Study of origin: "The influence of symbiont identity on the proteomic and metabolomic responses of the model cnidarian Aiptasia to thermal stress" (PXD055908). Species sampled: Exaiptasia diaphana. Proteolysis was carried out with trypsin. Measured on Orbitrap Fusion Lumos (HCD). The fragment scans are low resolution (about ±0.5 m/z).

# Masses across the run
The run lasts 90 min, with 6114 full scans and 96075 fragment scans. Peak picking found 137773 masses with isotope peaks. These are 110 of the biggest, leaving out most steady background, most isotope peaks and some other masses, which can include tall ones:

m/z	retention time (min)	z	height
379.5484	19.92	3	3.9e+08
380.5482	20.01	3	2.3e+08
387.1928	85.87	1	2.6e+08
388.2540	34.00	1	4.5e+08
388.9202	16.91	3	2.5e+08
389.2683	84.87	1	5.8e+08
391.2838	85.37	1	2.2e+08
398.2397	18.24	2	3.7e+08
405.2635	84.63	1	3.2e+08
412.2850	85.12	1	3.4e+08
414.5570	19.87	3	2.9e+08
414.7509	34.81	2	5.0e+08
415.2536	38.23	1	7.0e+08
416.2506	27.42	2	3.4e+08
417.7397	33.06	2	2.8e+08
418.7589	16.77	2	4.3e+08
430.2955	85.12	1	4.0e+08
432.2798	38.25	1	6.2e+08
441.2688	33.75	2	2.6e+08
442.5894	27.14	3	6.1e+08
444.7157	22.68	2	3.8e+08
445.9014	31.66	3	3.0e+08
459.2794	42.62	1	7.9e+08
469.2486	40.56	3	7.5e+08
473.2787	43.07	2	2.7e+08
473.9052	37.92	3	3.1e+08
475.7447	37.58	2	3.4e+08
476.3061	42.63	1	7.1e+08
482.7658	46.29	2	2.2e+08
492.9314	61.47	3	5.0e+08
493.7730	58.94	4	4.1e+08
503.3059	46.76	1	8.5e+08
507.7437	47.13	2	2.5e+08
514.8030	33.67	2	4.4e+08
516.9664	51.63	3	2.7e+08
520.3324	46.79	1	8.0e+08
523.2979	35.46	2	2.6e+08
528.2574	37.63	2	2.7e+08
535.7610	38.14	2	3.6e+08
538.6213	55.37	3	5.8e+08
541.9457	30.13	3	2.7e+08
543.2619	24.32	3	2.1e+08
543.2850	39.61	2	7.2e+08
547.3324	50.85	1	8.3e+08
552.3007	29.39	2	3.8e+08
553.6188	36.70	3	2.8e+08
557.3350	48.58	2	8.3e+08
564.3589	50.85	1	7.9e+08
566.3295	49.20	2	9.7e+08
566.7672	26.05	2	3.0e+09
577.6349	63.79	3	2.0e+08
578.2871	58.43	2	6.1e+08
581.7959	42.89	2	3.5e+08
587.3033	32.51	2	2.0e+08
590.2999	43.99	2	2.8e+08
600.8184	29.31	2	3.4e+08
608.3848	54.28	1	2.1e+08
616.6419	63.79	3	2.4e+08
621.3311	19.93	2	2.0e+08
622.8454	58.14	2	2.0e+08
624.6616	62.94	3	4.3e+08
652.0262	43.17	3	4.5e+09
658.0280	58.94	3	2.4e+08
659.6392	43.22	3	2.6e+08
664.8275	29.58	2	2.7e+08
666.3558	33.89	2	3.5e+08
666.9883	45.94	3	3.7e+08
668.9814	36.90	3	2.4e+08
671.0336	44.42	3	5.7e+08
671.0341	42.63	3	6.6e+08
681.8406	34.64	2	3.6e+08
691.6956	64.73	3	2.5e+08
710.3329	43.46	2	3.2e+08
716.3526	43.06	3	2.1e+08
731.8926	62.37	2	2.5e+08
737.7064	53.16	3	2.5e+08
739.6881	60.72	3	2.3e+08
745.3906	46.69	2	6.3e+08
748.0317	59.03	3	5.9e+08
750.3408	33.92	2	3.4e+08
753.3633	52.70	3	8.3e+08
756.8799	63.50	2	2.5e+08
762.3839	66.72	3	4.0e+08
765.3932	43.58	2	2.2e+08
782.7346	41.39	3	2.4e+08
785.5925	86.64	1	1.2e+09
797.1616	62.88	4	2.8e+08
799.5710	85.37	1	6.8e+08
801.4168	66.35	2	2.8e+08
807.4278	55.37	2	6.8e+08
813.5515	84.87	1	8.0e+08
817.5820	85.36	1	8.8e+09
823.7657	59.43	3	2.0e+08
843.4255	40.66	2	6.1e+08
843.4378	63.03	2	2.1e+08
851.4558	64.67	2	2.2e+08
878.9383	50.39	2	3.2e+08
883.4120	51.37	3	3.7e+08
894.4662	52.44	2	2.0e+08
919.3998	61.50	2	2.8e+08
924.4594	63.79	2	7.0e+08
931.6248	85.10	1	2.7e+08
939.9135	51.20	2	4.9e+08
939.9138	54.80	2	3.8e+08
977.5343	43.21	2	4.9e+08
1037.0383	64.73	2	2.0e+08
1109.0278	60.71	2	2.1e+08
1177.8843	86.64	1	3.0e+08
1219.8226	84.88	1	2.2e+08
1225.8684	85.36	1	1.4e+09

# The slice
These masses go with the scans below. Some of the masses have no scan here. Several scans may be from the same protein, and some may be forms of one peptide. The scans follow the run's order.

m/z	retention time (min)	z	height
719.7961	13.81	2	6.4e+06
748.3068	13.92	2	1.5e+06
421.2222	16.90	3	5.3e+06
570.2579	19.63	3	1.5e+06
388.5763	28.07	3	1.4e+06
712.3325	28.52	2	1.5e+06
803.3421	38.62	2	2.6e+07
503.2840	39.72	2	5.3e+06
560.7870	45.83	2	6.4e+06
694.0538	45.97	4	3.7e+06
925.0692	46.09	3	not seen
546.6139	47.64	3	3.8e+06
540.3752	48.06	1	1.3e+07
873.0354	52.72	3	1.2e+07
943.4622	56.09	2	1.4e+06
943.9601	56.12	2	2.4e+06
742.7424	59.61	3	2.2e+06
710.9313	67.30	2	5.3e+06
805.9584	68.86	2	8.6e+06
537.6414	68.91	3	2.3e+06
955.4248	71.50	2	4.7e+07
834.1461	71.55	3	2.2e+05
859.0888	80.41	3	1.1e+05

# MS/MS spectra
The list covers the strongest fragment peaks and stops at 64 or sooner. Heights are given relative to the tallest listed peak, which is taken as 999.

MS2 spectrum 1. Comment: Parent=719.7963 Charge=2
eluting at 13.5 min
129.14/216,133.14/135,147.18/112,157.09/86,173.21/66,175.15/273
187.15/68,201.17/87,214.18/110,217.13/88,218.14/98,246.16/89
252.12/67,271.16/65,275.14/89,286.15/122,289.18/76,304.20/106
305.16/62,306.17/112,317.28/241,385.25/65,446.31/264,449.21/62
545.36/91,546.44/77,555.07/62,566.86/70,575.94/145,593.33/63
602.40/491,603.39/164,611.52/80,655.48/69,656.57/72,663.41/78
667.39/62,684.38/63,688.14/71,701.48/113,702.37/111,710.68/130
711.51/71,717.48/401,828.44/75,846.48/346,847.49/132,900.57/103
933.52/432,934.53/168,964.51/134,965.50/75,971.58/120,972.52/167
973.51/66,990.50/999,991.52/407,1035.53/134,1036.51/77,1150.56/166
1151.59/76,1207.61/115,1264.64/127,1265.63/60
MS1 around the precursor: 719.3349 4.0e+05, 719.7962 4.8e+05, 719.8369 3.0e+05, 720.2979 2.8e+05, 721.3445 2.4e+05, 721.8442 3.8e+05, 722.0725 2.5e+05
Ions assigned:
ion	m/z
y2 +AR	246.16
y3 +A	317.28
y4 +E	446.31
y5 +V	545.36
y6 +G	602.40
y7 +D	717.48
y8 +E	846.48
y9 +S	933.52
y10 +G	990.50
y11 +C(cam)	1150.56
y11^2	575.94
y12 +G	1207.61
y13 +G	1264.64
b4	289.18
b5 +C(cam)	449.21
b7 +GS	593.33
y8-H2O	828.44
y10-H2O	972.52
y11-H2O^2	566.86
y14-H2O^2	667.39
b2-H2O	157.09
b3-H2O	214.18
b4-H2O	271.16
a2	147.18
y1 or b2	175.15
p-H2O^2	710.68
y6+i	603.39
y8+i	847.49
y9+i	934.53
y10+i	991.52
y11+i	1151.59
y13+i	1265.63
Rank 1: SSGGC(cam)GSEDGVEAAR - 0.99
From: SCP domain-containing protein (A0A913XF26)

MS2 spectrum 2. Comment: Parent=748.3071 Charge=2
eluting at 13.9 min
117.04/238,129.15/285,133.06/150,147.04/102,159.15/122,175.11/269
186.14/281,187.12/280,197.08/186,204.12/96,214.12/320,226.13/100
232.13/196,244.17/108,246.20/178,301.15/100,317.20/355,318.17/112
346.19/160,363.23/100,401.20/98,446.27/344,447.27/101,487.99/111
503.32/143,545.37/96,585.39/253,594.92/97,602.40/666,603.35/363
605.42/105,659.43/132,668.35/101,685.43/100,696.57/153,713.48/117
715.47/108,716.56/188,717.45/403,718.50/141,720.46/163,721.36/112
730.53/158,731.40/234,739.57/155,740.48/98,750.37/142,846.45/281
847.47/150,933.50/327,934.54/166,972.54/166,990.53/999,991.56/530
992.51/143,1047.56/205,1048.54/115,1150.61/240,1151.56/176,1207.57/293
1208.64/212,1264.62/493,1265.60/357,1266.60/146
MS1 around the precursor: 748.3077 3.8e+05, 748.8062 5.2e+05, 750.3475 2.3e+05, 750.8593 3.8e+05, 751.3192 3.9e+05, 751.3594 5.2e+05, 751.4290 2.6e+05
Ions assigned: none
Rank 1: not identified

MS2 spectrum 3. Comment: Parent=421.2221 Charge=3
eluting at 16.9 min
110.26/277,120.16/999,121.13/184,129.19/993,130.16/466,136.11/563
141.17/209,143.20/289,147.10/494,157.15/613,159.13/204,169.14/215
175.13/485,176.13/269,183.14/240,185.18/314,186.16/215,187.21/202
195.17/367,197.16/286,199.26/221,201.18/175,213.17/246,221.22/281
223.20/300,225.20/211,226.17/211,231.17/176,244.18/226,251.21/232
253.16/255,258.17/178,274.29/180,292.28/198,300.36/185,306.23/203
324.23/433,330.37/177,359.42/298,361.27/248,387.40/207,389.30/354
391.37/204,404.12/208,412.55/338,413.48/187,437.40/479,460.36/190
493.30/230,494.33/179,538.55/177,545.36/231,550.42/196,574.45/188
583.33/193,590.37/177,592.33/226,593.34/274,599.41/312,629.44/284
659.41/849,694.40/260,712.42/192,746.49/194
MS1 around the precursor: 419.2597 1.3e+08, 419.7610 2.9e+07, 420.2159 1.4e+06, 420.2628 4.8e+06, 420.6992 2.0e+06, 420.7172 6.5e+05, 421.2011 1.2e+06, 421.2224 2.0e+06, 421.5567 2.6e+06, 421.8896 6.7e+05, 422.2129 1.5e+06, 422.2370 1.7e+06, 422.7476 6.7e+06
Ions assigned:
ion	m/z
y1 +K	147.10
y3 +LE	389.30
y5 +GH	583.33
y6 +E	712.42
y9^2 +HIL	538.55
b3 +ADH	324.23
b5 +IL	550.42
y1-H2O	129.19
y2-H2O	258.17
b2-H2O	169.14
b3-H2O	306.23
a2	159.13
y3^2 or y5^3	195.17
b8^2 or b4	437.40
imm H	110.26
Rank 1: ADHILEGHLEK - 0.99
From: Glycine--tRNA ligase (A0A913WR46)

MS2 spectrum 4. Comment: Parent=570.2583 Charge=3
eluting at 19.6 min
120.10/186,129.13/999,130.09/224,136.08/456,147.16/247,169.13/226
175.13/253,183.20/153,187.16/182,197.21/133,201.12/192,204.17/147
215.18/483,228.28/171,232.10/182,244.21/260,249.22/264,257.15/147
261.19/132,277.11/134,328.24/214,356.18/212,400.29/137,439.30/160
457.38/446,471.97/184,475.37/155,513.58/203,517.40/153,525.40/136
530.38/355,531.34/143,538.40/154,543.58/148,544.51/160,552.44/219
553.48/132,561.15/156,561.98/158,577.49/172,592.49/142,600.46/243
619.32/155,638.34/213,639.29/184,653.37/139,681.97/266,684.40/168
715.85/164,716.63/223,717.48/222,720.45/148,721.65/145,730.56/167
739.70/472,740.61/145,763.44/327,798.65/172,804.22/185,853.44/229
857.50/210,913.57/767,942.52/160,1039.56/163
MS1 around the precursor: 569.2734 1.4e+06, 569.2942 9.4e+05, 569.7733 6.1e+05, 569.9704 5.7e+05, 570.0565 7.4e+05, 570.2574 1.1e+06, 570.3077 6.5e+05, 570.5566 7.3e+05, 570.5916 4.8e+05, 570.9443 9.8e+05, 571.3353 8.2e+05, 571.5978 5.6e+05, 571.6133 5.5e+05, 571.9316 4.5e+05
Ions assigned:
ion	m/z
y1 +K	147.16
y6	619.32
y7 +T	720.45
y8 +H	857.50
y11^2 +LTQ	600.46
y13^2 +YD	739.70
b2 +AC(cam)	232.10
b11^2	638.34
y1-H2O	129.13
a2	204.17
imm Y	136.08
Rank 1: AC(cam)YDLTQHTNATGEK - 0.99
From: Glycine--tRNA ligase (A0A913WR46)

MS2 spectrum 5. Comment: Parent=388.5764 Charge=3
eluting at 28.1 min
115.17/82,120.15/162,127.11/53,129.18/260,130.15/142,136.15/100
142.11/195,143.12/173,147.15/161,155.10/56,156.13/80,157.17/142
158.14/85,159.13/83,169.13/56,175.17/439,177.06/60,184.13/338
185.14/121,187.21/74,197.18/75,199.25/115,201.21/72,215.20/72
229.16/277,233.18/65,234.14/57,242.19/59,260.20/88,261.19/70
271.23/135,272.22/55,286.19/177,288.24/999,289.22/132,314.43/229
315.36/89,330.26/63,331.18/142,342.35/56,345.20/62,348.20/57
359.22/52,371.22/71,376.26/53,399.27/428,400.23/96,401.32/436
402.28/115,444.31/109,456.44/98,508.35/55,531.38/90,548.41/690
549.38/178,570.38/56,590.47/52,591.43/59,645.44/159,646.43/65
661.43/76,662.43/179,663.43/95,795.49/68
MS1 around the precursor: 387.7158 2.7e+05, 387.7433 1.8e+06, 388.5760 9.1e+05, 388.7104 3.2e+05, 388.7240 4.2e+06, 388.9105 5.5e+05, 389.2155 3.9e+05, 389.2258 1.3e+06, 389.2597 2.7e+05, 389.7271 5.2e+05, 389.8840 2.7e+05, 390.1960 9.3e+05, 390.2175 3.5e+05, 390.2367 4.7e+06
Ions assigned:
ion	m/z
y1 +K	147.15
y2 +L	260.20
y3 +V	359.22
y4 +P	456.44
y7 +TTH	795.49
b6^2	286.19
y2-H2O	242.19
a2	115.17
Rank 1: AALLTTHPVLK - 0.99
From: Glycine--tRNA ligase (A0A913WR46)

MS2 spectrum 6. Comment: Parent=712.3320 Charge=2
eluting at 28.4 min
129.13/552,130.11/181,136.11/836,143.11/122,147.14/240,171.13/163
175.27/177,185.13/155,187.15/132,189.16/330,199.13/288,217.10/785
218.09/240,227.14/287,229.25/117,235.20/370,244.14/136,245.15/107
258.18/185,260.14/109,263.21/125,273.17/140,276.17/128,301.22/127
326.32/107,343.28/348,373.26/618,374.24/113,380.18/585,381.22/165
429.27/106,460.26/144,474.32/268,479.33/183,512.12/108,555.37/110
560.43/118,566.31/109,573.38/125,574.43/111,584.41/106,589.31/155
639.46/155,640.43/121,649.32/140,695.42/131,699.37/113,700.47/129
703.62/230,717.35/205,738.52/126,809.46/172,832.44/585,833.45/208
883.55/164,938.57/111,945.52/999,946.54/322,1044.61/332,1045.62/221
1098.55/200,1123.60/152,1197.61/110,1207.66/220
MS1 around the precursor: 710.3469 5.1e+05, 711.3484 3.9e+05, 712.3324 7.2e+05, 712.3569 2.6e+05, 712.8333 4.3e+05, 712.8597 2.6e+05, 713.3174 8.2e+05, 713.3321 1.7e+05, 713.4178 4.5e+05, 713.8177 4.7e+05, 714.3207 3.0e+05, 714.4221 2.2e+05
Ions assigned:
ion	m/z
y1 +K	147.14
y2 +E	276.17
y3 +P	373.26
y4 +T	474.32
y5 +D	589.31
y6 +Q	717.35
y7 +D	832.44
y8 +I	945.52
y9 +V	1044.61
y10 +Y	1207.66
b2 +SE	217.10
b3 +Y	380.18
b4 +V	479.33
y1-H2O	129.13
y2-H2O	258.18
y6-H2O	699.37
b2-H2O	199.13
a2	189.16
p-H2O^2	703.62
imm Y	136.11
y3+i	374.24
b3+i	381.22
y7+i	833.45
y8+i	946.54
y9+i	1045.62
Rank 1: SEYVIDQDTPEK - 0.99
From: Uncharacterized protein (A0A913Y9I5)

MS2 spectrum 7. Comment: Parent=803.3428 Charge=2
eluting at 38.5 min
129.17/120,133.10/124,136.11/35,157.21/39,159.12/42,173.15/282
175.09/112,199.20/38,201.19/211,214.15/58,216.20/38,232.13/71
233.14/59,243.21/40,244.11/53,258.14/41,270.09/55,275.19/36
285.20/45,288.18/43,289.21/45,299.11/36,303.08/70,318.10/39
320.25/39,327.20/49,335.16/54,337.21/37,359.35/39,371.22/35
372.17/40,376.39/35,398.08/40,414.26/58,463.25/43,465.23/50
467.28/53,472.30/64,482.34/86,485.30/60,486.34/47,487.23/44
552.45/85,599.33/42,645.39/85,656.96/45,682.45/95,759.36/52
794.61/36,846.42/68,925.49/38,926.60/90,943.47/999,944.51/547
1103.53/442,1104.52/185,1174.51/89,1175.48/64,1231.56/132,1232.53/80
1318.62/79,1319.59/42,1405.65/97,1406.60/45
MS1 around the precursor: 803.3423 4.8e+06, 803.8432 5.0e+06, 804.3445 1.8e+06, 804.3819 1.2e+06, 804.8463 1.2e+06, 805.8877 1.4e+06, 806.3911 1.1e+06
Ions assigned:
ion	m/z
y1 +R	175.09
y2 +C(cam)	335.16
y3 +F	482.34
y4 +Y	645.39
y5 +N	759.36
y6 +S	846.42
y7 +P	943.47
y7^2	472.30
y8 +C(cam)	1103.53
y8^2	552.45
y9 +A	1174.51
y10 +G	1231.56
y11 +S	1318.62
y12 +S	1405.65
b2 +SL	201.19
b3 +S	288.18
y1-H2O	157.21
y2-NH3	318.10
y3-NH3	465.23
y7-H2O	925.49
b5-H2O	414.26
b6-H2O	485.30
a2	173.15
imm Y	136.11
y7+i	944.51
y8+i	1104.52
y9+i	1175.48
y10+i	1232.53
y11+i	1319.59
y12+i	1406.60
Rank 1: SLSSGAC(cam)PSNYFC(cam)R - 0.99
From: Uncharacterized protein (A0A913Y9I5)

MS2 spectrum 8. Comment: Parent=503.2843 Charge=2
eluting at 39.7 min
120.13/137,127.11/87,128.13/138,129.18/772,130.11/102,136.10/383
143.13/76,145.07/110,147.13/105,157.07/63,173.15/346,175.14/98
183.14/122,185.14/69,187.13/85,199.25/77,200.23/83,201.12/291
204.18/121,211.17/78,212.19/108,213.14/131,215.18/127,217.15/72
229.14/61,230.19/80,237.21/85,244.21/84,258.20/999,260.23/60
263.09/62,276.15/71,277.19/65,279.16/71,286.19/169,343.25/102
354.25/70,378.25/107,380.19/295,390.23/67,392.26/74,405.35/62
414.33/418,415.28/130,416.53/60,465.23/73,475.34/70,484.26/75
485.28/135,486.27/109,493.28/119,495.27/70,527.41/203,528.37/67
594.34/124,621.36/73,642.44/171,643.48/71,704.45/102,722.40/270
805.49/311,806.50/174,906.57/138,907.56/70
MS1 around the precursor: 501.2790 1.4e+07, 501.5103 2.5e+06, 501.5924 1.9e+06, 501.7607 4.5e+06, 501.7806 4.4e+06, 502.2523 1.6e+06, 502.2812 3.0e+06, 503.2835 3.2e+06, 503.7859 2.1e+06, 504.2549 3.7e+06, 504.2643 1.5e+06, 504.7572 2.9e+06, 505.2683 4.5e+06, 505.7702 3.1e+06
Ions assigned:
ion	m/z
y1 +K	147.13
y2 +G	204.18
y4 +PI	414.33
y5 +L	527.41
y6 +D	642.44
y7 +Y	805.49
y8 +T	906.57
b2 +VT	201.12
y1-H2O	129.18
y2-NH3	187.13
b2-H2O	183.14
a2	173.15
imm Y	136.10
y4+i	415.28
y5+i	528.37
y6+i	643.48
y7+i	806.50
y8+i	907.56
Rank 1: VTYDLPIGK - 0.99
From: Uncharacterized protein (A0A913X4T3)

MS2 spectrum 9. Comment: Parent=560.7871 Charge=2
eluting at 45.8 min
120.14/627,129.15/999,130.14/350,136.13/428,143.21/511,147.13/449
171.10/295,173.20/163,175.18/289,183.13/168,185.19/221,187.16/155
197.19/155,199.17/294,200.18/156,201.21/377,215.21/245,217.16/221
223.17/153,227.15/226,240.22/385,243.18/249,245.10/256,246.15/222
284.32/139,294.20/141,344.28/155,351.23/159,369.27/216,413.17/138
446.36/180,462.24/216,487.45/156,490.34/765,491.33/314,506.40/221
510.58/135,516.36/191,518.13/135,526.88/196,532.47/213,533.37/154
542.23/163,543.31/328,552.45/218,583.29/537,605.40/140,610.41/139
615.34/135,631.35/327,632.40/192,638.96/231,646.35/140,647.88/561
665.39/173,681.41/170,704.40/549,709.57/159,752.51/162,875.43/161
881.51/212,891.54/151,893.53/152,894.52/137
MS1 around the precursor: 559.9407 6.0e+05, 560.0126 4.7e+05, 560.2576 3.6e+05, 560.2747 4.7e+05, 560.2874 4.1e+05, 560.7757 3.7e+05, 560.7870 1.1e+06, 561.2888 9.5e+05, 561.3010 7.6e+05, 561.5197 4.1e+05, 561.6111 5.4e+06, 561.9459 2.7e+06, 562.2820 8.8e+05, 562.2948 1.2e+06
Ions assigned:
ion	m/z
y1 +K	147.13
y4 +PFV	490.34
y5 +D	605.40
y6 +F	752.51
y7 +E	881.51
b2 +(pyro)-QK	240.22
b3 +E	369.27
b4 +F	516.36
b5 +D	631.35
b7 +PF	875.43
y1-H2O	129.15
b2-NH3	223.17
b3-H2O	351.23
imm F	120.14
y4+i	491.33
Rank 1: (pyro)-QKEFDPFVK - 0.90
From: Glycine--tRNA ligase (A0A913WR46)

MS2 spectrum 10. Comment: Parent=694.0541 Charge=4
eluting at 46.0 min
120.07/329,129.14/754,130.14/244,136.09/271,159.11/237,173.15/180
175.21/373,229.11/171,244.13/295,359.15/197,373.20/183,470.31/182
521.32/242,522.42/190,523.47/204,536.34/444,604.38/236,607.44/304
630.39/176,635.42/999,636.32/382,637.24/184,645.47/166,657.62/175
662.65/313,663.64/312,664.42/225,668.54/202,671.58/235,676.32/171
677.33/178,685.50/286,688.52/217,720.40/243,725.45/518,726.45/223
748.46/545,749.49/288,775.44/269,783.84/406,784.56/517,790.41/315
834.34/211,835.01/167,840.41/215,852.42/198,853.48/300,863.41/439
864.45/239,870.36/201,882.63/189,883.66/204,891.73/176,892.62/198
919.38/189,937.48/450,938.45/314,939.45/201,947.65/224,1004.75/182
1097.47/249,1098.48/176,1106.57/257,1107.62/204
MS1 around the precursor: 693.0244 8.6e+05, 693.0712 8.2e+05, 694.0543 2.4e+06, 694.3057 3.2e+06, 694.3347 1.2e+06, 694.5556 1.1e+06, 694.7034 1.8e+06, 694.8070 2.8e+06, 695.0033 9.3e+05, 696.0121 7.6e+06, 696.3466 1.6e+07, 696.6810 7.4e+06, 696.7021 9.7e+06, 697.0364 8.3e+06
Ions assigned:
ion	m/z
y1 +R	175.21
y3 +WC(cam)	521.32
y5 +GF	725.45
y6 +D	840.41
y7 +P	937.48
y8 +C(cam)	1097.47
y12^2	783.84
y13^2 +T	834.34
y16^3 +DQD	676.32
b2 +RS	244.13
b3 +E	373.20
b4 +Y	536.34
b5 +V	635.42
b6 +I	748.46
b7 +D	863.41
b9 +QD	1106.57
b10^2 +T	604.38
a1	129.14
b15^2 or y7-H2O	919.38
imm F	120.07
imm Y	136.09
imm W	159.11
b5+i	636.32
y5+i	726.45
b6+i	749.49
b7+i	864.45
y7+i	938.45
y8+i	1098.48
b9+i	1107.62
Rank 1: RSEYVIDQDTPEKDC(cam)PDGFWC(cam)R - 0.99
From: Uncharacterized protein (A0A913Y9I5)

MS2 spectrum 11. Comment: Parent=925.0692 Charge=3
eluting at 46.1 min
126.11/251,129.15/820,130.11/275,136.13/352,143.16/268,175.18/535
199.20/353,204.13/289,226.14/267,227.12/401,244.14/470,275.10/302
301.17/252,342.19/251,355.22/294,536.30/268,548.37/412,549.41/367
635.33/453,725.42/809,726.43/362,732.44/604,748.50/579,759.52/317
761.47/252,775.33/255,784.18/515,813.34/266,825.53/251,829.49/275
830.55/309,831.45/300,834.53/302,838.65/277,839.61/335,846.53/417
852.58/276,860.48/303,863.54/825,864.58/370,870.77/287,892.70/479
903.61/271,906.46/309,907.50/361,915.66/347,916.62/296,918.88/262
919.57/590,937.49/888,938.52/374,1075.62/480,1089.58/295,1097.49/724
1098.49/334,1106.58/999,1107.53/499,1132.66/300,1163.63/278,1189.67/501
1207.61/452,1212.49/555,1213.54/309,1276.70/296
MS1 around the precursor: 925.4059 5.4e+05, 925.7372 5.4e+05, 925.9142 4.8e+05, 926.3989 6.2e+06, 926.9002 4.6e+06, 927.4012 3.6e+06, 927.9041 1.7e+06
Same neutral mass as scan 10, at another charge and at about the same time. Recurring here: scan 10's b7, b9, y1, y5, y7, y8, y12^2 and y13^2.
Ions assigned:
ion	m/z
y1 +R	175.18
y5	725.42
y7 +PD	937.49
y8 +C(cam)	1097.49
y9 +D	1212.49
y12^2 +PEK	784.18
y13^2 +T	834.53
b2 +RS	244.14
b4 +EY	536.30
b5 +V	635.33
b6 +I	748.50
b7 +D	863.54
b9 +QD	1106.58
b10 +T	1207.61
b15^2	918.88
y13-H2O^2	825.53
b2-H2O	226.14
b3-H2O	355.22
b9-NH3	1089.58
a1	129.15
a11	1276.70
imm Y	136.13
y5+i	726.43
b7+i	864.58
y7+i	938.52
y8+i	1098.49
b9+i	1107.53
y9+i	1213.54
Rank 1: RSEYVIDQDTPEKDC(cam)PDGFWC(cam)R - 0.99
From: Uncharacterized protein (A0A913Y9I5)

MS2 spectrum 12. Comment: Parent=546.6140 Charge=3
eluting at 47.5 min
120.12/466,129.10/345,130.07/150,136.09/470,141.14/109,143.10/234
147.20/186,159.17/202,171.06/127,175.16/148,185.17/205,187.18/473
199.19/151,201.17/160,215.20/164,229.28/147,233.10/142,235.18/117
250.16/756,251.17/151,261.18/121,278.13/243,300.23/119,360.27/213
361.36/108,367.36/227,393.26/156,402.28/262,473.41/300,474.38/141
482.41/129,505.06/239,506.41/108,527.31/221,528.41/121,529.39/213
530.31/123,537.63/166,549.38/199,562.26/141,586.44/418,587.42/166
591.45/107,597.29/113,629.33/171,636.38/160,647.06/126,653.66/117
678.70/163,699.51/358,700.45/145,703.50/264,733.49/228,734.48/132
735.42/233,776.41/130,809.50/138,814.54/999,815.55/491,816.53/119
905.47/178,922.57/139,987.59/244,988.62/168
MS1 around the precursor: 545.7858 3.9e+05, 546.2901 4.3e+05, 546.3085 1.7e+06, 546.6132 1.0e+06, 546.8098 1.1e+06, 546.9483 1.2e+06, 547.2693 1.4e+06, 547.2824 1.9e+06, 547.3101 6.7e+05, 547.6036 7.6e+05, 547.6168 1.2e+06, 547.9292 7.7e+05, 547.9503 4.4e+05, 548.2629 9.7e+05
Ions assigned:
ion	m/z
y1 +R	175.16
y4 +GIG	402.28
y5 +F	549.38
y6 +S	636.38
y7 +P	733.49
y7^2	367.36
b2 +DV	215.20
b7	776.41
b8 +E	905.47
a2	187.18
imm F	120.12
y7+i	734.48
Rank 1: DVEPHVVEPSFGIGR - 0.99
From: Glycine--tRNA ligase (A0A913WR46)

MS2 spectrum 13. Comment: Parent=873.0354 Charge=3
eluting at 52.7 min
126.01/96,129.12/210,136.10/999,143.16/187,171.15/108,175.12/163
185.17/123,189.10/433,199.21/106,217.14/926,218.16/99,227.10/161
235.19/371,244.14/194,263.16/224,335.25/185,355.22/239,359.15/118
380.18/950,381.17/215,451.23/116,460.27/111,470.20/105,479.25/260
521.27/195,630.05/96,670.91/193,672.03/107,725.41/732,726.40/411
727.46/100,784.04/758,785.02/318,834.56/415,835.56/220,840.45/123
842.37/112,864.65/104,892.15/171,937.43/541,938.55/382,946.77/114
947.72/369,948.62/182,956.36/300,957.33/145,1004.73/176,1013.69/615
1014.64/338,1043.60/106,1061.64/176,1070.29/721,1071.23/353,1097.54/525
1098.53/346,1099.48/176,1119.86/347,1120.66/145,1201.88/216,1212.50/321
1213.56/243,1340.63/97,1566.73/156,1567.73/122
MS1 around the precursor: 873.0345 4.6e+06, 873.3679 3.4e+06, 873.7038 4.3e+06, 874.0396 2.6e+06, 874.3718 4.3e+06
Compared with scan 11, this peptide measures about 156.10 Da lighter. Shared peaks include scan 11's y1, y5, y7, y8, y9, y12^2 and y13^2. Shifted by that mass: that scan's b4 to 380.18 (b3 here), b5 to 479.25 (b4 here).
Ions assigned:
ion	m/z
y1 +R	175.12
y2 +C(cam)	335.25
y3 +W	521.27
y5 +GF	725.41
y6 +D	840.45
y7 +P	937.43
y8 +C(cam)	1097.54
y9 +D	1212.50
y10 +K	1340.63
y10^2	670.91
y12 +PE	1566.73
y12^2	784.04
y13^2 +T	834.56
y14^2 +D	892.15
y15^2 +Q	956.36
y16^2 +D	1013.69
y17^2 +I	1070.29
y18^2 +V	1119.86
b2 +SE	217.14
b3 +Y	380.18
b4 +V	479.25
b2-H2O	199.21
a2	189.10
a4	451.23
imm Y	136.10
b3+i	381.17
y5+i	726.40
y7+i	938.55
y8+i	1098.53
y9+i	1213.56
y12+i	1567.73
Rank 1: SEYVIDQDTPEKDC(cam)PDGFWC(cam)R - 0.99
From: Uncharacterized protein (A0A913Y9I5)

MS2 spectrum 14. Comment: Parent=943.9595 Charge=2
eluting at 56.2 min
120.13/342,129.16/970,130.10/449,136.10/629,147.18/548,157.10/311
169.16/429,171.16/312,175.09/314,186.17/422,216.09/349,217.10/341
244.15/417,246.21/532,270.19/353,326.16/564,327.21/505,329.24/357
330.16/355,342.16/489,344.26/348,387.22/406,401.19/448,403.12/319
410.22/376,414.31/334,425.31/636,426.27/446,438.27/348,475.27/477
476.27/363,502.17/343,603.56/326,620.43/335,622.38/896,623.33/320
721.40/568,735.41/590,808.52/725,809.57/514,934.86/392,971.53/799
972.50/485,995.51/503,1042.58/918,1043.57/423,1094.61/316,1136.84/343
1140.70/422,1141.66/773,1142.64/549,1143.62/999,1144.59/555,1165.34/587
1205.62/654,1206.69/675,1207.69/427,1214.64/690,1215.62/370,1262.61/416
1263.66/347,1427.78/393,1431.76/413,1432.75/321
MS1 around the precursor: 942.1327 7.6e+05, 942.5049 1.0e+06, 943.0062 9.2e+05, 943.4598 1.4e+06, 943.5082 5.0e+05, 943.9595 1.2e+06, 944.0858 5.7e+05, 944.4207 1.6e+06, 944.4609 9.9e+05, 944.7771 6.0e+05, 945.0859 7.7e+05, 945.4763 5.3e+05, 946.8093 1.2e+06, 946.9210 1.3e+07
Ions assigned:
ion	m/z
y1 +K	147.18
y2 +V	246.21
y4 +ND	475.27
y5 +F	622.38
y6 +V	721.40
y7 +S	808.52
y8 +Y	971.53
y9 +A	1042.58
y10 +T	1143.62
y11 +A	1214.64
y13 +GC(cam)	1431.76
b2 +LG	171.16
b3 +V	270.19
y1-H2O	129.16
b5-NH3	438.27
p-H2O^2	934.86
imm F	120.13
imm Y	136.10
y5+i	623.33
y8+i	972.50
y9+i	1043.57
y10+i	1144.59
y11+i	1215.62
y13+i	1432.75
Rank 1: LGVGQGC(cam)ATAYSVFNDVK picked at isotope +1 - 0.99
From: PrdX deacylase domain-containing protein 1 (A0A913XK83)

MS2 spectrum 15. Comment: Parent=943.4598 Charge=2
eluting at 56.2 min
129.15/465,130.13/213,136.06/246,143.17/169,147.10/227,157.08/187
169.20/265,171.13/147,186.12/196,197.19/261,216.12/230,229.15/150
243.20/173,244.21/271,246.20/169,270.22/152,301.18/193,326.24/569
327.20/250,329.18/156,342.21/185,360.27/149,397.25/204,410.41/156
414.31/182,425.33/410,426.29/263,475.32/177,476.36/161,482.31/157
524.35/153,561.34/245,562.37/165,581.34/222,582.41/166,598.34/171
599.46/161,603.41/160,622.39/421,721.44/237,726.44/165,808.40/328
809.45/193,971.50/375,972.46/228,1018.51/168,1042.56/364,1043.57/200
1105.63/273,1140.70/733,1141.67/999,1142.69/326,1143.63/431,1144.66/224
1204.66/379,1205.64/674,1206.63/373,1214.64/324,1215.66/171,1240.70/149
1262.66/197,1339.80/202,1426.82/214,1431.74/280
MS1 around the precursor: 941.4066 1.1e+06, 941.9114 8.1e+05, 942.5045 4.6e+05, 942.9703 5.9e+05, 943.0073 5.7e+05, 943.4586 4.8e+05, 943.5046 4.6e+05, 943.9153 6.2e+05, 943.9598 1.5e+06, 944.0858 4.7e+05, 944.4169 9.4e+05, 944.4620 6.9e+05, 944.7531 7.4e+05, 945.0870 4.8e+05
Ions assigned:
ion	m/z
y1 +K	147.10
y2 +V	246.20
y4 +ND	475.32
y5 +F	622.39
y6 +V	721.44
y7 +S	808.40
y8 +Y	971.50
y9 +A	1042.56
y10 +T	1143.63
y11 +A	1214.64
y13 +GC(cam)	1431.74
b2 +LG	171.13
b3 +V	270.22
b4 +G	327.20
y1-H2O	129.15
y2-NH3	229.15
b8-NH3	726.44
a2	143.17
imm Y	136.06
y7+i	809.45
y8+i	972.46
y9+i	1043.57
y10+i	1144.66
y11+i	1215.66
Rank 1: LGVGQGC(cam)ATAYSVFNDVK - 0.99
From: PrdX deacylase domain-containing protein 1 (A0A913XK83)

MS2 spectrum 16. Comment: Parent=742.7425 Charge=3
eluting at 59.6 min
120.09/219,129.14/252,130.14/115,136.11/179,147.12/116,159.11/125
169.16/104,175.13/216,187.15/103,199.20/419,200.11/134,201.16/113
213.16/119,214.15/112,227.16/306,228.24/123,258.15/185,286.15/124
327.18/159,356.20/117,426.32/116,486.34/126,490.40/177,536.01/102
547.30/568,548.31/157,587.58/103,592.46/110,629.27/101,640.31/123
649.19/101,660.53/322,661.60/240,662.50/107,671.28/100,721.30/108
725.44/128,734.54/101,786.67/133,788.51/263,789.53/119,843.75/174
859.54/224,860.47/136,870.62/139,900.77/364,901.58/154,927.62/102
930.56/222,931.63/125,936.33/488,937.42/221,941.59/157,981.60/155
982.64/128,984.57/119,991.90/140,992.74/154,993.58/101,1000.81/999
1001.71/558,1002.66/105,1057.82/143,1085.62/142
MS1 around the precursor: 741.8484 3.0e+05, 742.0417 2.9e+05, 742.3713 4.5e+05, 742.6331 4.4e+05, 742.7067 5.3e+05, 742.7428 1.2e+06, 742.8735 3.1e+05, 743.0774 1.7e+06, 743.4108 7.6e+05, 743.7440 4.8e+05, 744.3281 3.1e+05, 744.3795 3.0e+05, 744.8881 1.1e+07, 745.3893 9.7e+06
Ions assigned:
ion	m/z
y1 +R	175.13
y4 +PAF	490.40
y5 +G	547.30
y6 +I	660.53
y7 +Q	788.51
y8 +A	859.54
y9 +A	930.56
y15^2	786.67
y16^2 +N	843.75
y17^2 +N	900.77
y18^2 +A	936.33
y19^2 +E	1000.81
b2 +LL	227.16
b3 +E	356.20
b9	981.60
b12^2 +PFA	649.19
y10-NH3	984.57
a2	199.20
imm F	120.09
y5+i	548.31
y7+i	789.53
y8+i	860.47
y9+i	931.63
Rank 1: LLEANNGRLPFAAAQIGPAFR - 0.99
From: Glycine--tRNA ligase (A0A913WR46)

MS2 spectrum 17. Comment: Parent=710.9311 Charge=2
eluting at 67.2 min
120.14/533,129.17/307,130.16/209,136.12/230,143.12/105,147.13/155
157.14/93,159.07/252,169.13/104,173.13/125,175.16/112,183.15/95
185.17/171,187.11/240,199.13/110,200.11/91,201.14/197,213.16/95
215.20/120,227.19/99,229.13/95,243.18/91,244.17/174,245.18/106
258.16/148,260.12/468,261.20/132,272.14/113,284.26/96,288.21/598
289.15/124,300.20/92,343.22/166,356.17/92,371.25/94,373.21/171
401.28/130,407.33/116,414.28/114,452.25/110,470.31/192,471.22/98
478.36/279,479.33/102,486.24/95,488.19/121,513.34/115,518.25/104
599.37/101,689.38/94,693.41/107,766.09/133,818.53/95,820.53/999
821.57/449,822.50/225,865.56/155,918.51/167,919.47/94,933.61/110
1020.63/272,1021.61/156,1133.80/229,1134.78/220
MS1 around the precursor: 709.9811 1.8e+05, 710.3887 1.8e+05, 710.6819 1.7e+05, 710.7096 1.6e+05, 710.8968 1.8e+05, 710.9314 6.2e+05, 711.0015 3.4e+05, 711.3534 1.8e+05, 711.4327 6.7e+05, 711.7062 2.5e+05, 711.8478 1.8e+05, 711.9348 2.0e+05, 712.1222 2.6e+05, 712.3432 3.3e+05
Ions assigned:
ion	m/z
y1 +K	147.13
y3 +PV	343.22
y4 +A	414.28
y5 +V	513.34
y8 +PPI	820.53
y9 +L	933.61
y10 +S	1020.63
y11 +L	1133.80
b2 +TW	288.21
b3 +L	401.28
b4 +S	488.19
y1-H2O	129.17
y2-NH3	229.13
b4-H2O	470.31
a2	260.12
a3	373.21
imm W	159.07
y8+i	821.57
y10+i	1021.61
Rank 1: TWLSLPPIVAPVK - 0.99
From: Glycine--tRNA ligase (A0A913WR46)

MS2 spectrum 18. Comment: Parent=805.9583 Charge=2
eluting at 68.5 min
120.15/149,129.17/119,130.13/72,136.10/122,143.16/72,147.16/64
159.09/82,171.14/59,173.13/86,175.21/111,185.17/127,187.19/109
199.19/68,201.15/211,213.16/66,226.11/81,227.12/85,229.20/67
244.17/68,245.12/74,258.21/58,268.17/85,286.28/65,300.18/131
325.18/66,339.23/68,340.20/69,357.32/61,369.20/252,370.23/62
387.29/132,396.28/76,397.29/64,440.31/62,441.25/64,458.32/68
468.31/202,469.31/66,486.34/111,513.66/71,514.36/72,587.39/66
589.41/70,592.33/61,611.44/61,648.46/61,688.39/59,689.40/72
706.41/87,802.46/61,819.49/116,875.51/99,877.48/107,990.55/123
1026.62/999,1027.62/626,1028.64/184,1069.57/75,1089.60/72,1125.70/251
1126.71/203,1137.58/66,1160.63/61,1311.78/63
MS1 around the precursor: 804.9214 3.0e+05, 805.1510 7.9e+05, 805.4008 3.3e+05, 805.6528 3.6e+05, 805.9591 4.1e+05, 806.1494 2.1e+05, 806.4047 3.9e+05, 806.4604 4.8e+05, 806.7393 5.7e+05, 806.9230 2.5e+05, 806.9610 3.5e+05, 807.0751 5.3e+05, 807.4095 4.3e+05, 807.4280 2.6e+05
Ions assigned:
ion	m/z
y1 +R	175.21
y5	589.41
y6 +V	688.39
y9 +PQL	1026.62
y10 +V	1125.70
y12 +SV	1311.78
b2 +AE	201.15
b3 +V	300.18
b5 +SV	486.34
b4-H2O	369.20
b5-H2O	468.31
a2	173.13
a5	458.32
y3 or b4	387.29
b4-H2O+i	370.23
y9+i	1027.62
y10+i	1126.71
Rank 1: AEVSVVPQLVSDLVR - 0.99
From: Glycine--tRNA ligase (A0A913WR46)

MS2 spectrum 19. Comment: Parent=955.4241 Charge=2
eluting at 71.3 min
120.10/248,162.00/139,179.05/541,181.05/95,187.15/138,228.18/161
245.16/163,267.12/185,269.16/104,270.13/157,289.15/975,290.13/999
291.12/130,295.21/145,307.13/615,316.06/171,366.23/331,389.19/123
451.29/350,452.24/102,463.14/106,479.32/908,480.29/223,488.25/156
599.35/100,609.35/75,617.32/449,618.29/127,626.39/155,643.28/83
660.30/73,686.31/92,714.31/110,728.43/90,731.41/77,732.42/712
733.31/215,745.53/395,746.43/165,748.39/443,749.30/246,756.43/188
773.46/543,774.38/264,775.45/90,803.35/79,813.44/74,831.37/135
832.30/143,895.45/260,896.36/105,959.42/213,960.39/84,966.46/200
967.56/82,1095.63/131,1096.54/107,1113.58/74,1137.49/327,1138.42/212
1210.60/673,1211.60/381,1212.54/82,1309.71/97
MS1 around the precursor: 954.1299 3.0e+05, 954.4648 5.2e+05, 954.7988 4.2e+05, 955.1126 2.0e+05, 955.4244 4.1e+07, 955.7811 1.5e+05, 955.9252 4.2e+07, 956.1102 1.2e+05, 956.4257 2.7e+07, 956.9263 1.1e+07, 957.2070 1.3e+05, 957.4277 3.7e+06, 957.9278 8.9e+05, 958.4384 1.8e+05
Ions assigned:
ion	m/z
y1 +C(cam)	179.05
y2 +Q	307.13
y10	1137.49
b2 +FF	295.21
b6	660.30
b7 +L	773.46
y2-H2O	289.15
y2-NH3	290.13
y3-NH3	389.19
y8-NH3	966.46
b6-NH3	643.28
b7-NH3	756.43
a2	267.12
b7+i	774.38
y8-NH3+i	967.56
y10+i	1138.42
Rank 1: FFPPGNLPGDFAEDVQC(cam) - 0.90
From: SCP domain-containing protein (A0A913XF26)

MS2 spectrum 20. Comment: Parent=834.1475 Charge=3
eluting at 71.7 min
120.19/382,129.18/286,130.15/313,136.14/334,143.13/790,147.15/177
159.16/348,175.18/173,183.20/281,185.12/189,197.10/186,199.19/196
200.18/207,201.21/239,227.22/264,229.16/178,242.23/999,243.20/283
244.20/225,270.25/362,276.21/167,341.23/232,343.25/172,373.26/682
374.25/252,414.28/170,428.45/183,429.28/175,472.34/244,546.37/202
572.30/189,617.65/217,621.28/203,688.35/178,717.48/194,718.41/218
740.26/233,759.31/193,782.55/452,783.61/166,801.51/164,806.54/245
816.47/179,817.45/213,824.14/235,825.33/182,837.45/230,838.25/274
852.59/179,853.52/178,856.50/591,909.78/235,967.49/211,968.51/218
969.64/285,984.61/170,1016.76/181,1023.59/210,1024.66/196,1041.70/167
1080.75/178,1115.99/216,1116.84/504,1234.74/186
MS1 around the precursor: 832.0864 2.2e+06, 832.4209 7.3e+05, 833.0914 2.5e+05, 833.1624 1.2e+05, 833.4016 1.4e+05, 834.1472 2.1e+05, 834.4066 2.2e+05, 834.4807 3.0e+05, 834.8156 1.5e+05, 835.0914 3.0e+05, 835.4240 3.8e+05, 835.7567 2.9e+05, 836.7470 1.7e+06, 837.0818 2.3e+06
Ions assigned:
ion	m/z
y1 +K	147.15
y2 +E	276.21
y3 +P	373.26
y4 +V	472.34
y7^2 +LEI	414.28
y9 +DV	1041.70
y13^2	740.26
y16^2 +LPE	909.78
y17^2 +D	967.49
y18^2 +V	1016.76
y19^2 +Q	1080.75
b2 +(cam)-LV	270.25
b3 +A	341.23
b15^2	837.45
y1-H2O	129.18
y1-NH3	130.15
y9-H2O	1023.59
a1	143.13
a2	242.23
Rank 1: (cam)-LVAQVDLPEPIKVDVLEIVPEK - 0.65
From: Glycine--tRNA ligase (A0A913WR46), if the peptide is right

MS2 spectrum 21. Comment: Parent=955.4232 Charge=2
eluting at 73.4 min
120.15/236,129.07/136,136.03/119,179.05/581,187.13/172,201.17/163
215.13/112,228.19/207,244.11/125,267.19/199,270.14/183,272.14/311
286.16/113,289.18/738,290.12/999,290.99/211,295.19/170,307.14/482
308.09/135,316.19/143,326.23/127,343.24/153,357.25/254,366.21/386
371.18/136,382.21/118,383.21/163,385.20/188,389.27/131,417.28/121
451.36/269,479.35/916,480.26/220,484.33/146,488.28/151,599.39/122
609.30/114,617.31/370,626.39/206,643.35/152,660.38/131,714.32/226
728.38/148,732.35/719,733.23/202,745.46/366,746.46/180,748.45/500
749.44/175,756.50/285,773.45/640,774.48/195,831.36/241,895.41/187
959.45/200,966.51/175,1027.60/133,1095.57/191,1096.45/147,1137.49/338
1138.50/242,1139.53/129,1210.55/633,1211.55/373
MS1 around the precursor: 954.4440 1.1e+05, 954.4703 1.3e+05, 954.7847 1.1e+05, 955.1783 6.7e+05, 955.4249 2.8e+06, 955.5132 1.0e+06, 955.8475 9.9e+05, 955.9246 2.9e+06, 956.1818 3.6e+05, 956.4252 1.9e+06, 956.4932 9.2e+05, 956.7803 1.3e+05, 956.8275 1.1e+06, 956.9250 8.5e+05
The same precursor as scan 19, but 2 min later. Recurring here: scan 19's b2, b6, b7, y1, y2 and y10.
Ions assigned:
ion	m/z
y1 +C(cam)	179.05
y2 +Q	307.14
y10	1137.49
b2 +FF	295.19
b6	660.38
b7 +L	773.45
y2-H2O	289.18
y2-NH3	290.12
y3-NH3	389.27
b6-NH3	643.35
b7-NH3	756.50
a2	267.19
a7	745.46
b7+i	774.48
y10+i	1138.50
Rank 1: FFPPGNLPGDFAEDVQC(cam) - 0.90
From: SCP domain-containing protein (A0A913XF26)

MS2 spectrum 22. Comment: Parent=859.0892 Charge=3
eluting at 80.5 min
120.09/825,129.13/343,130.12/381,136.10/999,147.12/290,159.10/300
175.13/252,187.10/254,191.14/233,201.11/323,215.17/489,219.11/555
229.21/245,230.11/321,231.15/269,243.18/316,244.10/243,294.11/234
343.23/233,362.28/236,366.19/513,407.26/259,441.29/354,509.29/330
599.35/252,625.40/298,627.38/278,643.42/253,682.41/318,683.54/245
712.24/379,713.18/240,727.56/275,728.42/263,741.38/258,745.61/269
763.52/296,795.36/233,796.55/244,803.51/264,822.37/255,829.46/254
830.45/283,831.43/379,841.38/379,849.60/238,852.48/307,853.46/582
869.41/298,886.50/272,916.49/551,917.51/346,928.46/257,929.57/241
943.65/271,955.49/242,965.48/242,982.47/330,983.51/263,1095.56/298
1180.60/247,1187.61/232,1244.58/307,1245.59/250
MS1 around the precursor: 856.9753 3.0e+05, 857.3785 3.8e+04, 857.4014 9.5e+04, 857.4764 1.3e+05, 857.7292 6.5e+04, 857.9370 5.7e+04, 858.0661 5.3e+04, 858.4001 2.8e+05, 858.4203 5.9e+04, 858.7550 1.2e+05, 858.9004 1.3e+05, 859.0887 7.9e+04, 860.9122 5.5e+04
Ions assigned:
ion	m/z
y1 +K	147.12
y2 +M(ox)	294.11
y3 +I	407.26
y5 +FQ	682.41
y6 +F	829.46
y7 +S	916.49
y10 +GDV	1187.61
y11 +G	1244.58
y14^2 +LYA	796.55
b2 +EL	243.18
b8	869.41
b9 +L	982.47
b10 +L	1095.56
y1-H2O	129.13
y1-NH3	130.12
a2	215.17
p-H2O^3	852.48
imm F	120.09
imm Y	136.10
y7+i	917.51
b9+i	983.51
y11+i	1245.59
Rank 1: ELPIDDEGLLYAGGDVSFFQIM(ox)K picked at isotope +2 - 0.99
From: Uncharacterized protein (A0A913X532)

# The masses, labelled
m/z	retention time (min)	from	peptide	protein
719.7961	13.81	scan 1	SSGGC(cam)GSEDGVEAAR	SCP domain-containing protein (A0A913XF26)
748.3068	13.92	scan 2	unknown	-
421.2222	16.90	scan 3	ADHILEGHLEK	Glycine--tRNA ligase (A0A913WR46)
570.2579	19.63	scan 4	AC(cam)YDLTQHTNATGEK	Glycine--tRNA ligase (A0A913WR46)
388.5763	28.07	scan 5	AALLTTHPVLK	Glycine--tRNA ligase (A0A913WR46)
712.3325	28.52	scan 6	SEYVIDQDTPEK	Uncharacterized protein (A0A913Y9I5)
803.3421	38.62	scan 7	SLSSGAC(cam)PSNYFC(cam)R	Uncharacterized protein (A0A913Y9I5)
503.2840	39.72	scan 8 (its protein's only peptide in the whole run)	VTYDLPIGK	Uncharacterized protein (A0A913X4T3) (rests on one peptide)
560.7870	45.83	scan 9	(pyro)-QKEFDPFVK	Glycine--tRNA ligase (A0A913WR46)
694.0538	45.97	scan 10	RSEYVIDQDTPEKDC(cam)PDGFWC(cam)R	Uncharacterized protein (A0A913Y9I5)
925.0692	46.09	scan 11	RSEYVIDQDTPEKDC(cam)PDGFWC(cam)R	Uncharacterized protein (A0A913Y9I5)
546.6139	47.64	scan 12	DVEPHVVEPSFGIGR	Glycine--tRNA ligase (A0A913WR46)
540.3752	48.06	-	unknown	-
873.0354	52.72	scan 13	SEYVIDQDTPEKDC(cam)PDGFWC(cam)R	Uncharacterized protein (A0A913Y9I5)
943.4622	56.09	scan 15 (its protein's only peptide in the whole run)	LGVGQGC(cam)ATAYSVFNDVK	PrdX deacylase domain-containing protein 1 (A0A913XK83) (rests on one peptide)
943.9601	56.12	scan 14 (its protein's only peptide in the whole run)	LGVGQGC(cam)ATAYSVFNDVK picked at isotope +1	PrdX deacylase domain-containing protein 1 (A0A913XK83) (rests on one peptide)
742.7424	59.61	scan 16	LLEANNGRLPFAAAQIGPAFR	Glycine--tRNA ligase (A0A913WR46)
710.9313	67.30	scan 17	TWLSLPPIVAPVK	Glycine--tRNA ligase (A0A913WR46)
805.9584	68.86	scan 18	AEVSVVPQLVSDLVR	Glycine--tRNA ligase (A0A913WR46)
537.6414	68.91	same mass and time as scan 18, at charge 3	AEVSVVPQLVSDLVR	Glycine--tRNA ligase (A0A913WR46)
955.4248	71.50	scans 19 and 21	FFPPGNLPGDFAEDVQC(cam)	SCP domain-containing protein (A0A913XF26)
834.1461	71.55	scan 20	(cam)-LVAQVDLPEPIKVDVLEIVPEK (uncertain)	Glycine--tRNA ligase (A0A913WR46), if the peptide is right
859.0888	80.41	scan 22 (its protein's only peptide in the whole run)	ELPIDDEGLLYAGGDVSFFQIM(ox)K picked at isotope +2	Uncharacterized protein (A0A913X532) (rests on one peptide)

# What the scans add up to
- Scans 1, 19 and 21: 2 peptides of SCP domain-containing protein (A0A913XF26). These scans cover residues 44-58 and 84-100 of its 100 residues.
- Scans 3, 4, 5, 9, 12, 16, 17 and 18: 8 peptides of Glycine--tRNA ligase (A0A913WR46). These scans cover residues 187-197, 221-231, 318-338, 472-486, 577-591, 611-623, 632-640 and 705-719 of its 741 residues. Scan 20 may belong here too.
- Scans 6, 7, 10, 11 and 13: 4 peptides of Uncharacterized protein (A0A913Y9I5). These scans cover residues 226-261 of its 308 residues.